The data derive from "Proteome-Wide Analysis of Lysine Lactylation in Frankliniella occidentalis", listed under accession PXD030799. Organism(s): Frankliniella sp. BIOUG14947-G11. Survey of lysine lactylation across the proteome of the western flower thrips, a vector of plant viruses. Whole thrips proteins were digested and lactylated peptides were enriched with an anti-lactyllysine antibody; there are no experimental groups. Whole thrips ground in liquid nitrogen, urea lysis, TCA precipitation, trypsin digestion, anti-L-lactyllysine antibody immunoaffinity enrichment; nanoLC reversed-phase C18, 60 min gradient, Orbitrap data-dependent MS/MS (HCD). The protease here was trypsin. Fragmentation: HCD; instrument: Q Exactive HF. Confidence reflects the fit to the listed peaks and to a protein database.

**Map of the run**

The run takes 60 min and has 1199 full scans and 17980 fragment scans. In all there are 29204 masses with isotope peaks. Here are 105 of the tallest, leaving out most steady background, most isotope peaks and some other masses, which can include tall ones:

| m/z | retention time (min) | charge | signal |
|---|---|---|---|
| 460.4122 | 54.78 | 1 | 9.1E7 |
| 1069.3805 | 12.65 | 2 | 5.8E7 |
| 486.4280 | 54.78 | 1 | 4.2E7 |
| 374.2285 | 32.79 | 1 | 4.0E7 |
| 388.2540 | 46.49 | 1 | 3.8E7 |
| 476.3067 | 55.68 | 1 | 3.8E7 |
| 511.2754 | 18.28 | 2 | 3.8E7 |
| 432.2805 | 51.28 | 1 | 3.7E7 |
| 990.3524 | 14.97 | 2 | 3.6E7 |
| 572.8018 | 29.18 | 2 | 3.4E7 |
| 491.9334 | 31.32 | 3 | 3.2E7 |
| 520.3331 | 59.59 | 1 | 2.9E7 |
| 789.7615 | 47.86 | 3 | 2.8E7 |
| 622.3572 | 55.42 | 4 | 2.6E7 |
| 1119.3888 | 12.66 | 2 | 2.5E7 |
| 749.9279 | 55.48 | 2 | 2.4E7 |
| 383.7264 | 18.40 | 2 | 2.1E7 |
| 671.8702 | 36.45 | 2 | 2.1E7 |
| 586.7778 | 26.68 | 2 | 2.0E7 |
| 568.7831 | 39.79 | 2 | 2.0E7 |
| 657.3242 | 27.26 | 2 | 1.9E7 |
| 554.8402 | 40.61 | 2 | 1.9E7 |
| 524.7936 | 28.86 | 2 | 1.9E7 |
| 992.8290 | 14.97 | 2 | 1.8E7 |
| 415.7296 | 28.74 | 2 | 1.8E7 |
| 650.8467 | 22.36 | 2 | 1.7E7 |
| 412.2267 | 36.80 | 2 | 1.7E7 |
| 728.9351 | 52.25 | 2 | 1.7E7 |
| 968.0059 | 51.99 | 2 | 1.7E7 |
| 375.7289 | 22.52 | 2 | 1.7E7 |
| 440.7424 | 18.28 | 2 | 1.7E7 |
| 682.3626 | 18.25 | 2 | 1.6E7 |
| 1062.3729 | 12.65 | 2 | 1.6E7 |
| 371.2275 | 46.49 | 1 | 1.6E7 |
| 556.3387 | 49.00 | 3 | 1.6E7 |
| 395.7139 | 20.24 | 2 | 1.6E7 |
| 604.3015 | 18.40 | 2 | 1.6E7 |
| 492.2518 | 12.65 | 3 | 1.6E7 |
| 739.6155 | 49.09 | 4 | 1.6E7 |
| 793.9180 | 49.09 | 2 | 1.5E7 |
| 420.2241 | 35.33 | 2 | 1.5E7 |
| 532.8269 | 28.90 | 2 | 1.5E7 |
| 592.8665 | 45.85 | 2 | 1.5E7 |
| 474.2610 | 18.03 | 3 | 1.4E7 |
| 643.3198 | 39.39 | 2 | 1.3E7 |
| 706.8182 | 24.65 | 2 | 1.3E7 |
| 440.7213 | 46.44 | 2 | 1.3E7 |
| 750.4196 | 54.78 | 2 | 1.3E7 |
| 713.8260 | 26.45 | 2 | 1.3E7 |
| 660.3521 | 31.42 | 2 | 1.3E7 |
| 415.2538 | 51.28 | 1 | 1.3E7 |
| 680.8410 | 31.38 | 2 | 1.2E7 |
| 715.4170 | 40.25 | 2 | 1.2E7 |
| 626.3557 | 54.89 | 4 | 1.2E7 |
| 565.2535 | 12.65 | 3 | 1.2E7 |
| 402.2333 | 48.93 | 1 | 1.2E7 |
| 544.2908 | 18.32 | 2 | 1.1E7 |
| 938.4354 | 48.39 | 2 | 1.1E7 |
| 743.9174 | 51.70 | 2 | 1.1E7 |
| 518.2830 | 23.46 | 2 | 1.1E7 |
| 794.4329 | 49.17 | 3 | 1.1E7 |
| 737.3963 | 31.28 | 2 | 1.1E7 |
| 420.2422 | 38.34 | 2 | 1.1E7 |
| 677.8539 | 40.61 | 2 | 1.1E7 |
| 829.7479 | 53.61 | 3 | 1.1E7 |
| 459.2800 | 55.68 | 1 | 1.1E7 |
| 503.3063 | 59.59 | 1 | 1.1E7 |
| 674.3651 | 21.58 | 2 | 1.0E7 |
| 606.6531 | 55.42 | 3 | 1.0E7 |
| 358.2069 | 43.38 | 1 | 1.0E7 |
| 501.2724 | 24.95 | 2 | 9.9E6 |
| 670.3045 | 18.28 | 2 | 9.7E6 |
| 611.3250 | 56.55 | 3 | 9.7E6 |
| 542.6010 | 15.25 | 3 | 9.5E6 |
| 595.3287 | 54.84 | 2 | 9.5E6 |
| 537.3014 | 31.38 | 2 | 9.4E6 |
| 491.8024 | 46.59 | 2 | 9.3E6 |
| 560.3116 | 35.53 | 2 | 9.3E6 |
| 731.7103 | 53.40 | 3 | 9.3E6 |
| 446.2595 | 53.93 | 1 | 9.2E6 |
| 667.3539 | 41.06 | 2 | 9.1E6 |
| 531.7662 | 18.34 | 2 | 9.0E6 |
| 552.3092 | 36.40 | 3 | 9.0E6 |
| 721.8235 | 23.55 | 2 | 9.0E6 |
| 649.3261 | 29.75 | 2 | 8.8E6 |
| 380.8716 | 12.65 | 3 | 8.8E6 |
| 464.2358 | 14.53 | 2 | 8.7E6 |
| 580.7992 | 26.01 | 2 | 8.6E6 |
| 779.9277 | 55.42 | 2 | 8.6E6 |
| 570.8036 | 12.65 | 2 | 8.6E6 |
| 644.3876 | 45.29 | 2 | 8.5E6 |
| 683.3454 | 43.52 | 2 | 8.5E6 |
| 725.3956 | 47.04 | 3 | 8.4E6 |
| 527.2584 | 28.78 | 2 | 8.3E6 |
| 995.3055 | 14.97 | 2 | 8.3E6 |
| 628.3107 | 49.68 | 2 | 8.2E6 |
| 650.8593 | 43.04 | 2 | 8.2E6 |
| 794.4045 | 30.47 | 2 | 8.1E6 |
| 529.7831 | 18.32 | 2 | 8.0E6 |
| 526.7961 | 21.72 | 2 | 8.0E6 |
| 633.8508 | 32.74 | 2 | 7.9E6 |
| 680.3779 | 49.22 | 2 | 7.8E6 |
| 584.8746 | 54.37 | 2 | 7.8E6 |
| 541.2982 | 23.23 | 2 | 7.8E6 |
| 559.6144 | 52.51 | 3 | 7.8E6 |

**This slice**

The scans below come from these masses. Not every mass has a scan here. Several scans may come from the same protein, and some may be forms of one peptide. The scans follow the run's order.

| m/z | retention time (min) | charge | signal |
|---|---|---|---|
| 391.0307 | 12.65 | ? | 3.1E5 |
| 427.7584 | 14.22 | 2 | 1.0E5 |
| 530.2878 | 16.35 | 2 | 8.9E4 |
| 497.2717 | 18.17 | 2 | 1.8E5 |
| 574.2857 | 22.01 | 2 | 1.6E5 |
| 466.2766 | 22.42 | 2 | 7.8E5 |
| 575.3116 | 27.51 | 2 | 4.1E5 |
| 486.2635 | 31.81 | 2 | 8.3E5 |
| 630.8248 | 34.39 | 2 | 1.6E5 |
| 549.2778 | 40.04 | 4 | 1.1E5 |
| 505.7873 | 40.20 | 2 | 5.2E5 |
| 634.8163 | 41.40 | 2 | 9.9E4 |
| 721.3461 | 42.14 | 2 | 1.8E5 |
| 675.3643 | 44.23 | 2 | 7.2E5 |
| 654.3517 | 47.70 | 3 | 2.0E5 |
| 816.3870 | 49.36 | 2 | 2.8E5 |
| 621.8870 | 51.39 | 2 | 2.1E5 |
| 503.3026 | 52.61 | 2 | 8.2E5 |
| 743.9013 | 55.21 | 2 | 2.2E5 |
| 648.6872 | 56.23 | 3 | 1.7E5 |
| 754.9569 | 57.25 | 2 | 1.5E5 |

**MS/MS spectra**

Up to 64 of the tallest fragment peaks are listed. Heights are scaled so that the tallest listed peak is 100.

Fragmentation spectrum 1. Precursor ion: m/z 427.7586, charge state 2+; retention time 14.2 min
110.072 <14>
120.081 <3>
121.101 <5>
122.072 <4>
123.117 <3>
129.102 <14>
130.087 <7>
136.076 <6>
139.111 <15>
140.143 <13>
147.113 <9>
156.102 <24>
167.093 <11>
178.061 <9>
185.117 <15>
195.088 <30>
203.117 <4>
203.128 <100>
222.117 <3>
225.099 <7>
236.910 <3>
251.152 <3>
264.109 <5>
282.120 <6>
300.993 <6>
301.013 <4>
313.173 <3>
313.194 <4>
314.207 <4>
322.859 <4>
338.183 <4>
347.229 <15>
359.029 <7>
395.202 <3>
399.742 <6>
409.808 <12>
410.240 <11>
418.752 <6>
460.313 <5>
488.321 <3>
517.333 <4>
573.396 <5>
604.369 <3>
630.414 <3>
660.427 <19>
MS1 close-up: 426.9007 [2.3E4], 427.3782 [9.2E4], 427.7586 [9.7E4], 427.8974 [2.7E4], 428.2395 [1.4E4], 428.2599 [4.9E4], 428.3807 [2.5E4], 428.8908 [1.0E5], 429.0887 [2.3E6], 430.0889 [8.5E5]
Top candidate: GHSLLK(+72.02)K
Estimated probability: 0.90
Close rivals: nothing close
From: V-type proton ATPase subunit D (LOC113208040, A0A6J1SQ54, Frankliniella occidentalis)
What each peak is:
  110.072 Imm-H
  129.102 y1-18
  130.087 y1-17
  147.113 y1
  167.093 a2
  195.088 b2
  264.109 b3-18
  282.120 b3
  314.207 internal SLL
  338.183 internal HSL
  347.229 y2
  395.202 b4
  418.752 precursor-18^2+
  460.313 y3
  573.396 y4
  660.427 y5

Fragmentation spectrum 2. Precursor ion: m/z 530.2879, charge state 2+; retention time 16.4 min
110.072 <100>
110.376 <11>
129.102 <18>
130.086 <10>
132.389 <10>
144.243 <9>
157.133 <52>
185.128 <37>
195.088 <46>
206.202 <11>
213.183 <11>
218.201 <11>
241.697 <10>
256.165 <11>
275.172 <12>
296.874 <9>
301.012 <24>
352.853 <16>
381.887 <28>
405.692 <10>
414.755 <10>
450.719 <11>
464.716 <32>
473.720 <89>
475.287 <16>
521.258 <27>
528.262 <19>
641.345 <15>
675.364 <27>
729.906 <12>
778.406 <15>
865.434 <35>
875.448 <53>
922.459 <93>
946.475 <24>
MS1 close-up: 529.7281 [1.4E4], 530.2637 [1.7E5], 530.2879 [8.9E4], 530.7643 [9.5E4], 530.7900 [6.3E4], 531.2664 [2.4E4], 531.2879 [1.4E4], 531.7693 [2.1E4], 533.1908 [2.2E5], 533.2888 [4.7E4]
Top candidate: LAAEEAK(+72.02)QK
Estimated probability: 0.90
Close rivals: nothing close
From: Adipocyte plasma membrane-associated protein Hemomucin (LOC113208005, A0A6J1SQ17, Frankliniella occidentalis)
What each peak is:
  129.102 y1-18
  130.086 y1-17
  157.133 a2
  185.128 b2
  256.165 b3
  275.172 y2
  475.287 y3
  675.364 y5
  875.448 y7
  946.475 y8

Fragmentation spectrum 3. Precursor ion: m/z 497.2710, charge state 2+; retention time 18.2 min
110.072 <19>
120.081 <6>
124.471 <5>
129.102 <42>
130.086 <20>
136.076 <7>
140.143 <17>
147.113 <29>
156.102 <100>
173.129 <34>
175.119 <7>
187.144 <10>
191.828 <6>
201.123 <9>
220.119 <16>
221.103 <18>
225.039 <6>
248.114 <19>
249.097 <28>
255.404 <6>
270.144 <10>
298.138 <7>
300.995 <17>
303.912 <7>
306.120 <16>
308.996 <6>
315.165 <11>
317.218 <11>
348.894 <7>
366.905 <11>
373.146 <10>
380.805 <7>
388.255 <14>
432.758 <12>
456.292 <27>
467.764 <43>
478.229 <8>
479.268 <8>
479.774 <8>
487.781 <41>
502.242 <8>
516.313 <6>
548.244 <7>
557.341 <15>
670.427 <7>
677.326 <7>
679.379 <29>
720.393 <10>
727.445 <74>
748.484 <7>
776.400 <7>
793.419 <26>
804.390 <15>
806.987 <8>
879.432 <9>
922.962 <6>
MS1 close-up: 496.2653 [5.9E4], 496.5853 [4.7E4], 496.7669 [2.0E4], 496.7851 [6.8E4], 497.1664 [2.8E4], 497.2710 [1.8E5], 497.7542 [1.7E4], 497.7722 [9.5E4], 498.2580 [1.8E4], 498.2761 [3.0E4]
Top candidate: K(+72.02)NYQAAVK
Estimated probability: 0.90
Close rivals: nothing close
From: V-type proton ATPase subunit D (LOC113208040, A0A6J1SQ54, Frankliniella occidentalis)
What each peak is:
  129.102 y1-18
  130.086 y1-17
  136.076 Imm-Y
  147.113 y1
  173.129 a1
  298.138 b2-17
  315.165 b2
  317.218 y3
  388.255 y4
  478.229 b3
  516.313 y5
  677.326 b5
  679.379 y6
  776.400 y7-17
  793.419 y7

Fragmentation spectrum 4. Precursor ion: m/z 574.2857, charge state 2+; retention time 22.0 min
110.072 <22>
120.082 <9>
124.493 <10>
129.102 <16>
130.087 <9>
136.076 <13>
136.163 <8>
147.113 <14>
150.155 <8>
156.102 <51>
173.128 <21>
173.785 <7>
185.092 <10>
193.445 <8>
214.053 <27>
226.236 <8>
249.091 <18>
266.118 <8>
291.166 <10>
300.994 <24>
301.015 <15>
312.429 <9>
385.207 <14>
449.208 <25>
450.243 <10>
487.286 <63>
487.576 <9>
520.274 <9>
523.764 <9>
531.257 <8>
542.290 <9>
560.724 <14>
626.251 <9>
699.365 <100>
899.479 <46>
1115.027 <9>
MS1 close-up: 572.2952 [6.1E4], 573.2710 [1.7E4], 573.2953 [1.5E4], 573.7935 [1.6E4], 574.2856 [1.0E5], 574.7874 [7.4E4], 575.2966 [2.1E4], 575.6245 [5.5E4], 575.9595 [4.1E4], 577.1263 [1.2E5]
Top candidate: TM(+15.99)K(+72.02)PDPVGSK
Estimated probability: 0.90
Close rivals: nothing close
From: thioredoxin-dependent peroxiredoxin (LOC113218034, A0A6J1TKC8, Frankliniella occidentalis)
What each peak is:
  129.102 y1-18
  130.087 y1-17
  147.113 y1
  185.092 b2-64
  249.091 b2
  291.166 y3
  385.207 b3-64
  449.208 b3
  450.243 y8^2+
  487.286 y5
  523.764 y9^2+
  542.290 precursor-64^2+
  699.365 y7
  899.479 y8

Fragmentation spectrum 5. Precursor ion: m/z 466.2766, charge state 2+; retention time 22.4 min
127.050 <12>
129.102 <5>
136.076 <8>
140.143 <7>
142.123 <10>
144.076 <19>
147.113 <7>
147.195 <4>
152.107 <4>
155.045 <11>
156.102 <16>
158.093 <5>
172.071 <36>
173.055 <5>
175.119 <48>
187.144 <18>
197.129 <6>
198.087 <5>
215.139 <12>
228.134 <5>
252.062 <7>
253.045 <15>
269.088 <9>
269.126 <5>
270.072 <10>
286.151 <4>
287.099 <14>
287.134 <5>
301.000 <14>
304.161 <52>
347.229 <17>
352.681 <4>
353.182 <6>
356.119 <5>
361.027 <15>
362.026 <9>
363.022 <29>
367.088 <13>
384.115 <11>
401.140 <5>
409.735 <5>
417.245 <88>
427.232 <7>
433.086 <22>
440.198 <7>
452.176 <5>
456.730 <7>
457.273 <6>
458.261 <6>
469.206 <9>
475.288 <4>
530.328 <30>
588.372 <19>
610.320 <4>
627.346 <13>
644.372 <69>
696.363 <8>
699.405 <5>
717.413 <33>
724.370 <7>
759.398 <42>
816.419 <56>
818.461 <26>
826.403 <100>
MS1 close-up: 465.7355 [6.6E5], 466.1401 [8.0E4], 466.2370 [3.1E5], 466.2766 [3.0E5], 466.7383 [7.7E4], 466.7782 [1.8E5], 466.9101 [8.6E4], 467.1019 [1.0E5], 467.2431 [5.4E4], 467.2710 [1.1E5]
Top candidate: LTELQK(+72.02)K
Estimated probability: 0.90
Close rivals: nothing close
From: Sterol carrier protein 2 (LOC113212065, A0A6J1T051, Frankliniella occidentalis)
What each peak is:
  129.102 y1-18
  147.113 y1
  187.144 a2
  197.129 b2-18
  215.139 b2
  347.229 y2
  409.735 y6^2+
  457.273 y3-18
  458.261 y3-17
  475.288 y3
  588.372 y4
  699.405 y5-18
  717.413 y5
  818.461 y6

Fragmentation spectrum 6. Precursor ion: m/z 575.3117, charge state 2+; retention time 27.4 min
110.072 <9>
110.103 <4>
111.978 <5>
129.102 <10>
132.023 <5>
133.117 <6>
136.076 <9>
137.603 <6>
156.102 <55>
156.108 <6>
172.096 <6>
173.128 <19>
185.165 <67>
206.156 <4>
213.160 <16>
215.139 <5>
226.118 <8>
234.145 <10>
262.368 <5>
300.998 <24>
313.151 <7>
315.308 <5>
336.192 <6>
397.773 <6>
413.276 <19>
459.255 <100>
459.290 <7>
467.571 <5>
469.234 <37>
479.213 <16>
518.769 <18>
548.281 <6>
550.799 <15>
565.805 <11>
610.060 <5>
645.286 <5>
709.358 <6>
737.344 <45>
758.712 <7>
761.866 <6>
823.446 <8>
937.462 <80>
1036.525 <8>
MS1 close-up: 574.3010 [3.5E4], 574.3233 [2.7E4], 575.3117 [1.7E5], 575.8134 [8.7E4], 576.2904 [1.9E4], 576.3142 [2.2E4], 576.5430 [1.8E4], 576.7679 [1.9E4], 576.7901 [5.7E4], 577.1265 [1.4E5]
Top candidate: LVK(+72.02)YDPQSK
Estimated probability: 0.90
Close rivals: nothing close
From: Adipocyte plasma membrane-associated protein Hemomucin (LOC113208005, A0A6J1SQ17, Frankliniella occidentalis)
What each peak is:
  129.102 y1-18
  136.076 Imm-Y
  185.165 a2
  213.160 b2
  226.118 internal PQ
  234.145 y2
  313.151 internal PQS
  413.276 b3
  459.255 y4
  469.234 y7^2+
  479.213 internal K(+72.02)YD
  518.769 y8^2+
  737.344 y6
  937.462 y7
  1036.525 y8

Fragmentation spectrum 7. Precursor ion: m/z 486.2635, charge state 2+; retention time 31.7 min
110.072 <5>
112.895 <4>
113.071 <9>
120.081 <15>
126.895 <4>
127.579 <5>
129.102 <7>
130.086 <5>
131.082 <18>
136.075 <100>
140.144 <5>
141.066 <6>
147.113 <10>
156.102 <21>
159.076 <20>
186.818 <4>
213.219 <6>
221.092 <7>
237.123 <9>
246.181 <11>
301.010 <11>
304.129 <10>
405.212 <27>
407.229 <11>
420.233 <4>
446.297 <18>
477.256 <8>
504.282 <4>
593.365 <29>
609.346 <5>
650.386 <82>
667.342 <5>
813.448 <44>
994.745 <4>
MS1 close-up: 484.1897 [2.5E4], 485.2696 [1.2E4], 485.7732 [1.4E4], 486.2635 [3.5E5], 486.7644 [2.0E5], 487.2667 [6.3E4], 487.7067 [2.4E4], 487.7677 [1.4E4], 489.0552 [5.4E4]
Top candidate: GTYGFK(+72.02)VK
Estimated probability: 0.90
Close rivals: nothing close
From: Sterol carrier protein 2 (LOC113212065, A0A6J1T051, Frankliniella occidentalis)
What each peak is:
  120.081 Imm-F
  129.102 y1-18
  130.086 y1-17
  131.082 a2
  136.075 Imm-Y
  141.066 b2-18
  147.113 y1
  159.076 b2
  221.092 internal YG
  246.181 y2
  304.129 b3-18
  405.212 internal GFK(+72.02)
  407.229 y6^2+
  446.297 y3
  477.256 precursor-18^2+
  504.282 internal GFK(+72.02)V
  593.365 y4
  650.386 y5
  813.448 y6

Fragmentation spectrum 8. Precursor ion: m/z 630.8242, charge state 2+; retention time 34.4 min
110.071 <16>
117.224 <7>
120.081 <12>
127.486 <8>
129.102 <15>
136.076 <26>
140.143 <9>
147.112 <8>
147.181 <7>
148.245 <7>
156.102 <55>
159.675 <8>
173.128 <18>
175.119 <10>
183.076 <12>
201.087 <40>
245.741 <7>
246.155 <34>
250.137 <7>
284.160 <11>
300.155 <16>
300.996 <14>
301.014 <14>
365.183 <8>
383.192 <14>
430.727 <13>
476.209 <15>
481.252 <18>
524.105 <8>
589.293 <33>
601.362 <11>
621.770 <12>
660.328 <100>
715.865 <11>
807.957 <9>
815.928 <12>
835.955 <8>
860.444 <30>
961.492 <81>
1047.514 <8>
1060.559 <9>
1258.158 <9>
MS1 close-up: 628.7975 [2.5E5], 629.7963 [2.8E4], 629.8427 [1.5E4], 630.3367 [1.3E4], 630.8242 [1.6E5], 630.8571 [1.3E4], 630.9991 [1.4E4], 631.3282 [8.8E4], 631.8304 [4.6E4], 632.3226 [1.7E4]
Top candidate: EAVTK(+72.02)ALDDAR
Estimated probability: 0.90
Close rivals: nothing close
From: Sterol carrier protein 2 (LOC113212065, A0A6J1T051, Frankliniella occidentalis)
What each peak is:
  175.119 y1
  183.076 b2-18
  201.087 b2
  246.155 y2
  300.155 b3
  383.192 b4-18
  430.727 y7^2+
  476.209 y4
  481.252 y8^2+
  589.293 y5
  660.328 y6
  860.444 y7
  961.492 y8
  1060.559 y9

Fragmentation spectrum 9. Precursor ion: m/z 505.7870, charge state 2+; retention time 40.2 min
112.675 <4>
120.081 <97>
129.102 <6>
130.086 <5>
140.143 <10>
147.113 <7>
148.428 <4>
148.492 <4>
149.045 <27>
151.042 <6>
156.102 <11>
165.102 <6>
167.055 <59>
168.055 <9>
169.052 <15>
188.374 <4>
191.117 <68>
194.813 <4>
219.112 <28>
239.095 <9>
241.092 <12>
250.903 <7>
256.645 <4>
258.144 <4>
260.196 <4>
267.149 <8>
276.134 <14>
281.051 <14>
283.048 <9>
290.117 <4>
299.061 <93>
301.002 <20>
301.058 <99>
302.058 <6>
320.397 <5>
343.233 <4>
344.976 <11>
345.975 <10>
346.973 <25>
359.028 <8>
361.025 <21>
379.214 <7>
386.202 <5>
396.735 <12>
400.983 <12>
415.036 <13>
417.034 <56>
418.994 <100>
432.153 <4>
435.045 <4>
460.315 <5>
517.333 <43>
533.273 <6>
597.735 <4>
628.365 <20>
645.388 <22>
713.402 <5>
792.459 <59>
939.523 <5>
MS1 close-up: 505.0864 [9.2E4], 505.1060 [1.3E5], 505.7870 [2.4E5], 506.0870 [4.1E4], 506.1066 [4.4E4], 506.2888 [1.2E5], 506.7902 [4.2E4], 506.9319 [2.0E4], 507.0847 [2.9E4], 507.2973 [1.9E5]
Top candidate: AFFQGK(+72.02)IK
Estimated probability: 0.90
Close rivals: nothing close
From: Sterol carrier protein 2 (LOC113212065, A0A6J1T051, Frankliniella occidentalis)
What each peak is:
  120.081 Imm-F
  129.102 y1-18
  130.086 y1-17
  147.113 y1
  191.117 a2
  219.112 b2
  260.196 y2
  386.202 internal QGK(+72.02)
  396.735 y6^2+
  460.315 y3
  517.333 y4
  533.273 internal FQGK(+72.02)
  628.365 y5-17
  645.388 y5
  792.459 y6
  939.523 y7

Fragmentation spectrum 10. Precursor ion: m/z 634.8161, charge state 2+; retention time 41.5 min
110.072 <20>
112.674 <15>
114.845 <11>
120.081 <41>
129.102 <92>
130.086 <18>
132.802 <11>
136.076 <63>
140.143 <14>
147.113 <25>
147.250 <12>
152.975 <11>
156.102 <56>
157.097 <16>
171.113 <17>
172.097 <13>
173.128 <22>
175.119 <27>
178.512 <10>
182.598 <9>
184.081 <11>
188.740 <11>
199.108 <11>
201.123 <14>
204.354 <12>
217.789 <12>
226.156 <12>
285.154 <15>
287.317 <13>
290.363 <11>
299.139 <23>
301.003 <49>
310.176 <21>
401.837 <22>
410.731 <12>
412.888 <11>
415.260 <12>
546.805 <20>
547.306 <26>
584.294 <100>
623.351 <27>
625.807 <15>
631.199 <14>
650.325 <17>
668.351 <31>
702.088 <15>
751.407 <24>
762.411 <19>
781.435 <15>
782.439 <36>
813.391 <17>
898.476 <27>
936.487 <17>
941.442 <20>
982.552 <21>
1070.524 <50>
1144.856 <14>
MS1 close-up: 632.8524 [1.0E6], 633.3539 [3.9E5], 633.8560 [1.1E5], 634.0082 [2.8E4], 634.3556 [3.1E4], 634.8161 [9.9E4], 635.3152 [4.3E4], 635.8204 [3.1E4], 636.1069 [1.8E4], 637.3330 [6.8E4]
Top candidate: TPGDFQTK(+72.02)FR
Estimated probability: 0.90
Close rivals: nothing close
From: Transporter (KUF71_015992, A0AAE1HUJ8, Frankliniella fusca)
What each peak is:
  120.081 Imm-F
  171.113 a2
  175.119 y1
  199.108 b2
  584.294 y9^2+
  623.351 y4
  625.807 precursor-18^2+
  751.407 y5
  898.476 y6
  1070.524 y8

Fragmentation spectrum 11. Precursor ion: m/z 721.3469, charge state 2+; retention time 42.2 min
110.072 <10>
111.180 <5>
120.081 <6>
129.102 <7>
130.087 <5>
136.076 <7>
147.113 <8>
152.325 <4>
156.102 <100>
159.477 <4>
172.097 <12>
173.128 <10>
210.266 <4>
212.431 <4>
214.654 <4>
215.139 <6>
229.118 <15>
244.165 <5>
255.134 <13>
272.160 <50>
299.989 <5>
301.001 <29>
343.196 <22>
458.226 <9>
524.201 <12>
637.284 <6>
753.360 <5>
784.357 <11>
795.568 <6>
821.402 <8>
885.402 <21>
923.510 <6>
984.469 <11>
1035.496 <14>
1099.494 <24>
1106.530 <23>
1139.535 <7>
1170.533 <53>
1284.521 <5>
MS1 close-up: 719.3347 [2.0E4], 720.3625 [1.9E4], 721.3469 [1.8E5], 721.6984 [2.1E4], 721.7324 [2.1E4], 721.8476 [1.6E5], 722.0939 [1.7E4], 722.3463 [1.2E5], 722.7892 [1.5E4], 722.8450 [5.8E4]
Top candidate: AK(+72.02)ADVTFIM(+15.99)DDK
Estimated probability: 0.90
Close rivals: nothing close
From: Sterol carrier protein 2 (LOC113212065, A0A6J1T051, Frankliniella occidentalis)
What each peak is:
  120.081 Imm-F
  129.102 y1-18
  130.087 y1-17
  147.113 y1
  244.165 a2
  255.134 b2-17
  272.160 b2
  343.196 b3
  458.226 b4
  524.201 y4
  637.284 y5
  784.357 y6
  821.402 y7-64
  885.402 y7
  984.469 y8
  1035.496 y9-64
  1099.494 y9
  1106.530 y10-64
  1170.533 y10

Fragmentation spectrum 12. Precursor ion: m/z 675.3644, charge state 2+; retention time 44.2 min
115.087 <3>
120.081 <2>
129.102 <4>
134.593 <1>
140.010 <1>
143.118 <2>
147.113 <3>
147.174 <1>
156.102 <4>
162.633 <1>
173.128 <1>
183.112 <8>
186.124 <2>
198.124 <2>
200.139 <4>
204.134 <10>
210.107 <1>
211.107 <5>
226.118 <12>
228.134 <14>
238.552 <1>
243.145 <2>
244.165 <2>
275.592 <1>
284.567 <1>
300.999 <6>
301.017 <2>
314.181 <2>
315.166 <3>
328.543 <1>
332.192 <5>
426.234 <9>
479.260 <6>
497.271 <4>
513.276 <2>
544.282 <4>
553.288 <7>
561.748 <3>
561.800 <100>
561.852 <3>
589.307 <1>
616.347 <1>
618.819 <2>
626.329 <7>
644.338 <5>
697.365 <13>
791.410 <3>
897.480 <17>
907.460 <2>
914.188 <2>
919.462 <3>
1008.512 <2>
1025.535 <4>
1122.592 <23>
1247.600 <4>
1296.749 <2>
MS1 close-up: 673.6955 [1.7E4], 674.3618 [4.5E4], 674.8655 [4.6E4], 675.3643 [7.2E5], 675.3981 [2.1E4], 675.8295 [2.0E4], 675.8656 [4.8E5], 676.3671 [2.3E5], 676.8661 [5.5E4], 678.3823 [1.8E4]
Top candidate: LNPQK(+72.02)AFFQGK
Estimated probability: 0.90
Close rivals: nothing close
From: Sterol carrier protein 2 (LOC113212065, A0A6J1T051, Frankliniella occidentalis)
What each peak is:
  120.081 Imm-F
  129.102 y1-18
  147.113 y1
  186.124 y2-18
  198.124 internal PQ-28
  200.139 a2
  204.134 y2
  211.107 b2-17
  226.118 internal PQ
  228.134 b2
  314.181 y3-18
  315.166 y3-17
  332.192 y3
  426.234 internal PQK(+72.02)
  479.260 y4
  497.271 internal PQK(+72.02)A
  513.276 y8^2+
  553.288 y9-17^2+
  561.800 y9^2+
  618.819 y10^2+
  626.329 y5
  644.338 internal PQK(+72.02)AF
  697.365 y6
  791.410 internal PQK(+72.02)AFF
  897.480 y7
  1008.512 y8-17
  1025.535 y8
  1122.592 y9

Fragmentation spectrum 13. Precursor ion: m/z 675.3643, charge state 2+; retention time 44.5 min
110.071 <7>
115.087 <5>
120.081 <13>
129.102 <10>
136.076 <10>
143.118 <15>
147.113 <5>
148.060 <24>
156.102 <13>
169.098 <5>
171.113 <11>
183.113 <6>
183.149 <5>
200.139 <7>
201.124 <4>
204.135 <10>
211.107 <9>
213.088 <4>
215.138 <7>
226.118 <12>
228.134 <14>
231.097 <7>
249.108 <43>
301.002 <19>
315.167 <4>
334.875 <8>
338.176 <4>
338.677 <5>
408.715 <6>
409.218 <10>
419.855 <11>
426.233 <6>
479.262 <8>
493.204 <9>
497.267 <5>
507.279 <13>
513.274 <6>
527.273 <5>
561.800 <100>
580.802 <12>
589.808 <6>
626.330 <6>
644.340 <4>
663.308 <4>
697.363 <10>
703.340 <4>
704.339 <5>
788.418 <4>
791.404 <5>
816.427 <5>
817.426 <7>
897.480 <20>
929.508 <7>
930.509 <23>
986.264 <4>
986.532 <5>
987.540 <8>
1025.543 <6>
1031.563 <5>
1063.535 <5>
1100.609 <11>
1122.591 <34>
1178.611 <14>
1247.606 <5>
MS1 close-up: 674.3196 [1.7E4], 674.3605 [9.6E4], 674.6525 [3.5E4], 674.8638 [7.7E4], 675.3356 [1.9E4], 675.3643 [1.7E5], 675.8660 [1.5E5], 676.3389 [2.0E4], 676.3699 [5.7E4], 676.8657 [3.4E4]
The same precursor as scan 12 and at about the same time. Shared peaks include that scan's y4, y5, y6, y7, y8, y8^2+, y9 and y9^2+.
Top candidate: LNPQK(+72.02)AFFQGK
Estimated probability: 0.90
Close rivals: nothing close
From: Sterol carrier protein 2 (LOC113212065, A0A6J1T051, Frankliniella occidentalis)
What each peak is:
  120.081 Imm-F
  129.102 y1-18
  147.113 y1
  200.139 a2
  204.135 y2
  211.107 b2-17
  228.134 b2
  315.167 y3-17
  426.233 internal PQK(+72.02)
  479.262 y4
  513.274 y8^2+
  561.800 y9^2+
  626.330 y5
  644.340 internal PQK(+72.02)AF
  697.363 y6
  791.404 internal PQK(+72.02)AFF
  897.480 y7
  1025.543 y8
  1122.591 y9

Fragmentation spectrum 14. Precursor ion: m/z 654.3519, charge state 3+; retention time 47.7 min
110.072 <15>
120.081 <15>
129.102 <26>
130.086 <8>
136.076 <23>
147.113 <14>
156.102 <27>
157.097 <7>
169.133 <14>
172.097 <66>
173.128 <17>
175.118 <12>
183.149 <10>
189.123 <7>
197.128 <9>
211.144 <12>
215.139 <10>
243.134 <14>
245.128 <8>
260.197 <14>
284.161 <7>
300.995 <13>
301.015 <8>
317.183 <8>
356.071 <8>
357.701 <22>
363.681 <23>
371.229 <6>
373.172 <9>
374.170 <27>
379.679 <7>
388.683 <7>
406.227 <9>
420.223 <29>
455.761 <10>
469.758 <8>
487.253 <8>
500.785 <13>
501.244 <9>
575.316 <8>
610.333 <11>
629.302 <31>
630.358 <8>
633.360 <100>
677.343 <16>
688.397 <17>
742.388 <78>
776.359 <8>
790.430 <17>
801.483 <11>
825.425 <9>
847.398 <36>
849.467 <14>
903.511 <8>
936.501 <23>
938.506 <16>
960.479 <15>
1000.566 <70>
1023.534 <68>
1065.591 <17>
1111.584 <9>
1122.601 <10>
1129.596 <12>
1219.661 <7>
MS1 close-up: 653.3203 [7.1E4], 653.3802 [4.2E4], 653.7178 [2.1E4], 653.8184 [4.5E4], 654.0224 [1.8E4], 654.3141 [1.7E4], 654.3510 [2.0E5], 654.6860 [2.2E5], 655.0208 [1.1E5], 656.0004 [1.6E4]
Top candidate: KEGGLGSM(+15.99)AIPLLADK(+72.02)SGK as its M+1 isotope
Estimated probability: 0.40
Close rivals: nothing close
From: thioredoxin-dependent peroxiredoxin (LOC113218034, A0A6J1TKC8, Frankliniella occidentalis), if the peptide is right
What each peak is:
  129.102 y1-18
  130.086 y1-17
  147.113 y1
  379.679 b8-18^2+
  388.683 b8^2+
  500.785 y9^2+
  677.343 y6
  776.359 b8
  790.430 y7
  847.398 b9
  903.511 y8
  960.479 b10
  1000.566 y9

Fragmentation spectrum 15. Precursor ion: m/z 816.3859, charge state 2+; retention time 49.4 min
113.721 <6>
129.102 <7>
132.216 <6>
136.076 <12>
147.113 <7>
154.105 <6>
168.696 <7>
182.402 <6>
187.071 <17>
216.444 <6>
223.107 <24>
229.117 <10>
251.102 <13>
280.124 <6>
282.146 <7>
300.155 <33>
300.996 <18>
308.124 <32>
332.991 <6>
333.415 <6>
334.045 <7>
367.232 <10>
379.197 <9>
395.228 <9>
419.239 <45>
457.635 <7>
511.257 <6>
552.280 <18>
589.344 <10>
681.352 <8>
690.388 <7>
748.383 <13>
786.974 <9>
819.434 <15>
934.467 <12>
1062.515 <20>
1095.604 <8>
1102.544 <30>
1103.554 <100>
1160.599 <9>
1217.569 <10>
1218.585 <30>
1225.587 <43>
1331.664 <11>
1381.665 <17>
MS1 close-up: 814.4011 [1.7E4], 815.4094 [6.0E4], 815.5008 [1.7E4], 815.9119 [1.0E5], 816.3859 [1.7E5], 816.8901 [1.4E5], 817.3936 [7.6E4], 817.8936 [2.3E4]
Top candidate: SYGVYNEETGIPFR
Estimated probability: 0.99
Close rivals: nothing close
From: thioredoxin-dependent peroxiredoxin (LOC113218034, A0A6J1TKC8, Frankliniella occidentalis)
What each peak is:
  136.076 Imm-Y
  223.107 a2
  251.102 b2
  280.124 a3
  308.124 b3
  419.239 y3
  589.344 y5
  690.388 y6
  819.434 y7
  1062.515 y9
  1225.587 y10
  1381.665 y12

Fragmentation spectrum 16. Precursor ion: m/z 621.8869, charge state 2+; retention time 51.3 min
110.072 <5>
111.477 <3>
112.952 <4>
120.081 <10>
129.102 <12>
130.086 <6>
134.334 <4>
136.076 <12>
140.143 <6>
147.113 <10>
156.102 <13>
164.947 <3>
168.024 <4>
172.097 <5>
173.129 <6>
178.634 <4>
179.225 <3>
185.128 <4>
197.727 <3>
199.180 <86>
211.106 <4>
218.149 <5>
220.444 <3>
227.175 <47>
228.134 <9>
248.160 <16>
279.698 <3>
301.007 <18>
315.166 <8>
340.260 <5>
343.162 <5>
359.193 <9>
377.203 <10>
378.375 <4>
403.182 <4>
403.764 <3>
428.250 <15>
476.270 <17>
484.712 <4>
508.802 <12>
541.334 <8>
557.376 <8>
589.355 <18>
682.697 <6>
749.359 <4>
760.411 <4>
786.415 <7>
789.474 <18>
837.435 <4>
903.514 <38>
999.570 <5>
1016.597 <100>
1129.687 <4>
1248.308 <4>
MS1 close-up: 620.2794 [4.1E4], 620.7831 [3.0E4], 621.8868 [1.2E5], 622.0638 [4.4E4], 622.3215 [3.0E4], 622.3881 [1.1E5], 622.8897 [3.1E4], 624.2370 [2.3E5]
Top candidate: LILNK(+72.02)IVETK
Estimated probability: 0.90
Close rivals: nothing close
From: V-type proton ATPase subunit D (LOC113208040, A0A6J1SQ54, Frankliniella occidentalis)
What each peak is:
  129.102 y1-18
  130.086 y1-17
  147.113 y1
  199.180 a2
  227.175 b2
  228.134 internal LN
  248.160 y2
  315.166 internal NK(+72.02)
  340.260 b3
  359.193 y3-18
  377.203 y3
  428.250 internal LNK(+72.02)
  476.270 y4
  508.802 y8^2+
  541.334 internal ILNK(+72.02)
  589.355 y5
  789.474 y6
  903.514 y7
  999.570 y8-17
  1016.597 y8
  1129.687 y9

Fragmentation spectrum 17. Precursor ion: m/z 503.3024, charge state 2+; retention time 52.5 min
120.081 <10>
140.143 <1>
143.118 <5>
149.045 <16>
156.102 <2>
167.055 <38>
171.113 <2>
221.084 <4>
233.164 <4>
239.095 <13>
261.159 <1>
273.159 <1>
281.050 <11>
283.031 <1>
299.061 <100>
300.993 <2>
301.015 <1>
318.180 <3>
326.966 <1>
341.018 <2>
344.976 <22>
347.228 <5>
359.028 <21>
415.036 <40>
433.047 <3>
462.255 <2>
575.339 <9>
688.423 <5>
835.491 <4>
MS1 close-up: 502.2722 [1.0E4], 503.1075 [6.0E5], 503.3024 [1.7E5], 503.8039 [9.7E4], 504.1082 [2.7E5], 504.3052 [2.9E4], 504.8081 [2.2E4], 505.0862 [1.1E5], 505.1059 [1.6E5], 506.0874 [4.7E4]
Top candidate: GLFIIDK(+72.02)K
Estimated probability: 0.35
Close rivals: nothing close
From: thioredoxin-dependent peroxiredoxin (LOC113218034, A0A6J1TKC8, Frankliniella occidentalis), if the peptide is right
What each peak is:
  120.081 Imm-F
  143.118 a2
  171.113 b2
  318.180 b3
  347.228 y2
  462.255 y3
  575.339 y4
  688.423 y5
  835.491 y6

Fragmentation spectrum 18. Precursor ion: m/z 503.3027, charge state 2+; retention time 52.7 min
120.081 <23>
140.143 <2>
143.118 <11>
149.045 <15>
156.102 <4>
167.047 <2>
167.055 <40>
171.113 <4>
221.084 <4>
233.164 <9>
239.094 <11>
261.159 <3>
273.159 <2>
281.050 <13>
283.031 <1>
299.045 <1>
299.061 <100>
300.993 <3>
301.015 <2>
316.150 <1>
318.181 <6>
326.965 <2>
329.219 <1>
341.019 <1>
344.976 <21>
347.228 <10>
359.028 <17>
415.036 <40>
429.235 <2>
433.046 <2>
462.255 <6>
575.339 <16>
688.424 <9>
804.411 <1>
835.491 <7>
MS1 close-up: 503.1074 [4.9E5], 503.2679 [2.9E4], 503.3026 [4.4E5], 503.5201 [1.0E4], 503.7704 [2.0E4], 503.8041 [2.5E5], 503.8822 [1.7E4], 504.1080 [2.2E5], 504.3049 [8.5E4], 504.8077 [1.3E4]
Top candidate: GLFIIDK(+72.02)K
Estimated probability: 0.80
Close rivals: GLFIIDKK(+72.02) 0.05
Localization is not certain.
From: thioredoxin-dependent peroxiredoxin (LOC113218034, A0A6J1TKC8, Frankliniella occidentalis)
What each peak is (top candidate):
  120.081 Imm-F
  143.118 a2
  171.113 b2
  318.181 b3
  329.219 y2-18
  347.228 y2
  429.235 internal IDK(+72.02)
  462.255 y3
  575.339 y4
  688.424 y5
  835.491 y6

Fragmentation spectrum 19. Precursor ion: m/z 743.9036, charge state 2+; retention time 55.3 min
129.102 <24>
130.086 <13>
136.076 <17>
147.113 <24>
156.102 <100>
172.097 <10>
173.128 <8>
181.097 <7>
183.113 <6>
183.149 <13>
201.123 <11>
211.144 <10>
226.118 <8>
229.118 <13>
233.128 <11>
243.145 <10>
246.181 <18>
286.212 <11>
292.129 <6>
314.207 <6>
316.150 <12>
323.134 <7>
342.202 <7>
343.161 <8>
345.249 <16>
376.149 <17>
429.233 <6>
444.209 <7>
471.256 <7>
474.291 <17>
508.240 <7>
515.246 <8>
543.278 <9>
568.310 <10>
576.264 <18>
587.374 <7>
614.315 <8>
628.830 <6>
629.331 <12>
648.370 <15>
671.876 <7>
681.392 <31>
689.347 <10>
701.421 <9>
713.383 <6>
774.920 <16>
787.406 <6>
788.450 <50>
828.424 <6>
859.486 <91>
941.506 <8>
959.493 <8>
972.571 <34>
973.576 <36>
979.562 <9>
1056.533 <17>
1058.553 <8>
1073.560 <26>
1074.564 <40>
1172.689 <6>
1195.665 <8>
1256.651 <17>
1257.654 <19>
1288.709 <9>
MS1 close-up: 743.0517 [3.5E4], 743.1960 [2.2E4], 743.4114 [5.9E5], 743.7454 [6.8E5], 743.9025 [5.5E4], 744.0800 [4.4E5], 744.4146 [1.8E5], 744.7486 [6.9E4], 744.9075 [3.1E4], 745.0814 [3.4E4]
Top candidate: DLTSKGFSFEKVK as its M+1 isotope
Estimated probability: 0.30
Close rivals: KEQEAVK(+86.04)LEAQK 0.15
More than one peptide fits the precursor and some of the fragments.
What each peak is (top candidate):
  129.102 y1-18
  130.086 y1-17
  147.113 y1
  201.123 a2
  229.118 b2
  246.181 y2
  471.256 y8^2+
  941.506 y8

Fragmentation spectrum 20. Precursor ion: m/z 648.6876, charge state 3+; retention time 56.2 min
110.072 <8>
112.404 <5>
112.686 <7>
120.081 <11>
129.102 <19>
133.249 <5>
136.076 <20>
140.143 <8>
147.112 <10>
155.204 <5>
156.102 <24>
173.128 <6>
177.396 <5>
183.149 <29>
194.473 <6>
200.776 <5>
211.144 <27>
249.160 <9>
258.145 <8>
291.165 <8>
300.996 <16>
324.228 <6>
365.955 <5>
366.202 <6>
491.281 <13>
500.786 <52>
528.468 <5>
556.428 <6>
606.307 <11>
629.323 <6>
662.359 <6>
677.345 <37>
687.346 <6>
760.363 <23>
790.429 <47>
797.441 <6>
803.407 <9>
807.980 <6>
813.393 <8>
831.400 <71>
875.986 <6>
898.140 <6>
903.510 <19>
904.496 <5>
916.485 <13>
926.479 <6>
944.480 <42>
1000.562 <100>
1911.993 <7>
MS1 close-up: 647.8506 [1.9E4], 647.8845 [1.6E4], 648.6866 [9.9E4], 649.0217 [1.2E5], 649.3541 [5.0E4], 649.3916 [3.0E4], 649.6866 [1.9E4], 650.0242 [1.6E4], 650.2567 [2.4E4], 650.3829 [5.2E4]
Top candidate: KEGGLGSMAIPLLADK(+72.02)SGK
Estimated probability: 0.90
Close rivals: nothing close
From: thioredoxin-dependent peroxiredoxin (LOC113218034, A0A6J1TKC8, Frankliniella occidentalis)
What each peak is:
  129.102 y1-18
  147.112 y1
  183.149 internal IP-28
  211.144 internal IP
  258.145 b2
  291.165 y3
  324.228 internal IPL
  491.281 y4
  500.786 y9^2+
  606.307 y5
  629.323 b7
  677.345 y6
  760.363 b8
  790.429 y7
  803.407 a9
  813.393 b9-18
  831.400 b9
  903.510 y8
  916.485 a10
  926.479 b10-18
  944.480 b10
  1000.562 y9

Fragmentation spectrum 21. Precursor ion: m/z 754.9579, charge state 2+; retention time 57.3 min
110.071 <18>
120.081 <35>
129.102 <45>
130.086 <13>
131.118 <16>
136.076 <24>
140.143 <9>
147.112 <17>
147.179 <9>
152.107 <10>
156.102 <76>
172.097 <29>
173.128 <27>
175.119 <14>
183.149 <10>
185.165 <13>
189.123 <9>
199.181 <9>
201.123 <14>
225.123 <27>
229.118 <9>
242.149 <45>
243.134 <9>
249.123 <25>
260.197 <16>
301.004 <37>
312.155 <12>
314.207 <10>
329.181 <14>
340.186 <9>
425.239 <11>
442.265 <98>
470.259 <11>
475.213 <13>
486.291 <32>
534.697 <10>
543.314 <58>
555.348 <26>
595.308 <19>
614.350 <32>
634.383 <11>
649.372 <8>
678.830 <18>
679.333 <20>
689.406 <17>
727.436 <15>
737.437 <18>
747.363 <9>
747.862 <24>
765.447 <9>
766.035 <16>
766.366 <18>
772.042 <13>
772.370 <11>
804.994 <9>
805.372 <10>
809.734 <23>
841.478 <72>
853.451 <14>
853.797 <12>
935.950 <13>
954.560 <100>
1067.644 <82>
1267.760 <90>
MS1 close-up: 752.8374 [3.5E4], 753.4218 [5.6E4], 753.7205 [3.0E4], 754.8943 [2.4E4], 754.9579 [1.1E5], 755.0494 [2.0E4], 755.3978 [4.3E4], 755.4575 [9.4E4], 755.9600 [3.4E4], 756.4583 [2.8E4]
Top candidate: LQK(+72.02)LINLAGPEIK
Estimated probability: 0.90
Close rivals: nothing close
From: Cytosol aminopeptidase (LOC113212570, A0A6J1T1J1, Frankliniella occidentalis)
What each peak is:
  129.102 y1-18
  130.086 y1-17
  147.112 y1
  225.123 b2-17
  242.149 b2
  243.134 internal EI
  260.197 y2
  314.207 internal K(+72.02)L
  329.181 internal QK(+72.02)
  340.186 internal PEI
  425.239 b3-17
  442.265 b3
  486.291 y4
  543.314 y5
  555.348 b4
  614.350 y6
  634.383 y11^2+
  689.406 y12-18^2+
  727.436 y7
  765.447 b6-17
  841.478 y8
  954.560 y9
  1067.644 y10
  1267.760 y11

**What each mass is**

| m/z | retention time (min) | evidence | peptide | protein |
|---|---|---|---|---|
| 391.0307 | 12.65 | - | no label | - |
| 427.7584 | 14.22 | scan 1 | GHSLLK(+72.02)K | V-type proton ATPase subunit D (A0A6J1SQ54) |
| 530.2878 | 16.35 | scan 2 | LAAEEAK(+72.02)QK | Adipocyte plasma membrane-associated protein Hemomucin (A0A6J1SQ17) |
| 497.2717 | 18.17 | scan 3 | K(+72.02)NYQAAVK | V-type proton ATPase subunit D (A0A6J1SQ54) |
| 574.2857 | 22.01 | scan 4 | TM(+15.99)K(+72.02)PDPVGSK | thioredoxin-dependent peroxiredoxin (A0A6J1TKC8) |
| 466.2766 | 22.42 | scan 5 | LTELQK(+72.02)K | Sterol carrier protein 2 (A0A6J1T051) |
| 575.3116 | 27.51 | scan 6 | LVK(+72.02)YDPQSK | Adipocyte plasma membrane-associated protein Hemomucin (A0A6J1SQ17) |
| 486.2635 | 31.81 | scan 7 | GTYGFK(+72.02)VK | Sterol carrier protein 2 (A0A6J1T051) |
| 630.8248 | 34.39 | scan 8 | EAVTK(+72.02)ALDDAR | Sterol carrier protein 2 (A0A6J1T051) |
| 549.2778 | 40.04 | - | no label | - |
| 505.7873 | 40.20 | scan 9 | AFFQGK(+72.02)IK | Sterol carrier protein 2 (A0A6J1T051) |
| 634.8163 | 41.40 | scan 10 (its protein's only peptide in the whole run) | TPGDFQTK(+72.02)FR | Transporter (A0AAE1HUJ8) (rests on one peptide) |
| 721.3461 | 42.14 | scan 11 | AK(+72.02)ADVTFIM(+15.99)DDK | Sterol carrier protein 2 (A0A6J1T051) |
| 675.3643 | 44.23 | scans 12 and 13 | LNPQK(+72.02)AFFQGK | Sterol carrier protein 2 (A0A6J1T051) |
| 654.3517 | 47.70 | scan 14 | KEGGLGSM(+15.99)AIPLLADK(+72.02)SGK as its M+1 isotope (only a guess) | thioredoxin-dependent peroxiredoxin (A0A6J1TKC8), if the peptide is right |
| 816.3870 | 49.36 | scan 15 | SYGVYNEETGIPFR | thioredoxin-dependent peroxiredoxin (A0A6J1TKC8) |
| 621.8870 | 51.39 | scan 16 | LILNK(+72.02)IVETK | V-type proton ATPase subunit D (A0A6J1SQ54) |
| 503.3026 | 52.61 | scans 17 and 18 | GLFIIDK(+72.02)K (site uncertain) | thioredoxin-dependent peroxiredoxin (A0A6J1TKC8) |
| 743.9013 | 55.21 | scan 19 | DLTSKGFSFEKVK as its M+1 isotope (only a guess) | - |
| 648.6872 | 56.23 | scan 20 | KEGGLGSMAIPLLADK(+72.02)SGK | thioredoxin-dependent peroxiredoxin (A0A6J1TKC8) |
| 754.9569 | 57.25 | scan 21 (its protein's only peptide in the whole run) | LQK(+72.02)LINLAGPEIK | Cytosol aminopeptidase (A0A6J1T1J1) (rests on one peptide) |

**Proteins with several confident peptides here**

- Scans 1, 3 and 16: 3 peptides of V-type proton ATPase subunit D (LOC113208040, A0A6J1SQ54, Frankliniella occidentalis). These scans cover residues 29-35, 46-55 and 136-143 of its 245 residues.
- Scans 2 and 6: 2 peptides of Adipocyte plasma membrane-associated protein Hemomucin (LOC113208005, A0A6J1SQ17, Frankliniella occidentalis). These scans cover residues 201-209 and 486-494 of its 599 residues.
- Scans 4, 15, 18 and 20: 4 peptides of thioredoxin-dependent peroxiredoxin (LOC113218034, A0A6J1TKC8, Frankliniella occidentalis). These scans cover residues 90-108, 112-133 and 180-189 of its 196 residues. Scans 14 and 17 may belong here too.
- Scans 5, 7, 8, 9, 11, 12 and 13: 6 peptides of Sterol carrier protein 2 (LOC113212065, A0A6J1T051, Frankliniella occidentalis). These scans cover residues 33-43, 446-453, 480-491, 501-513 and 524-530 of its 542 residues.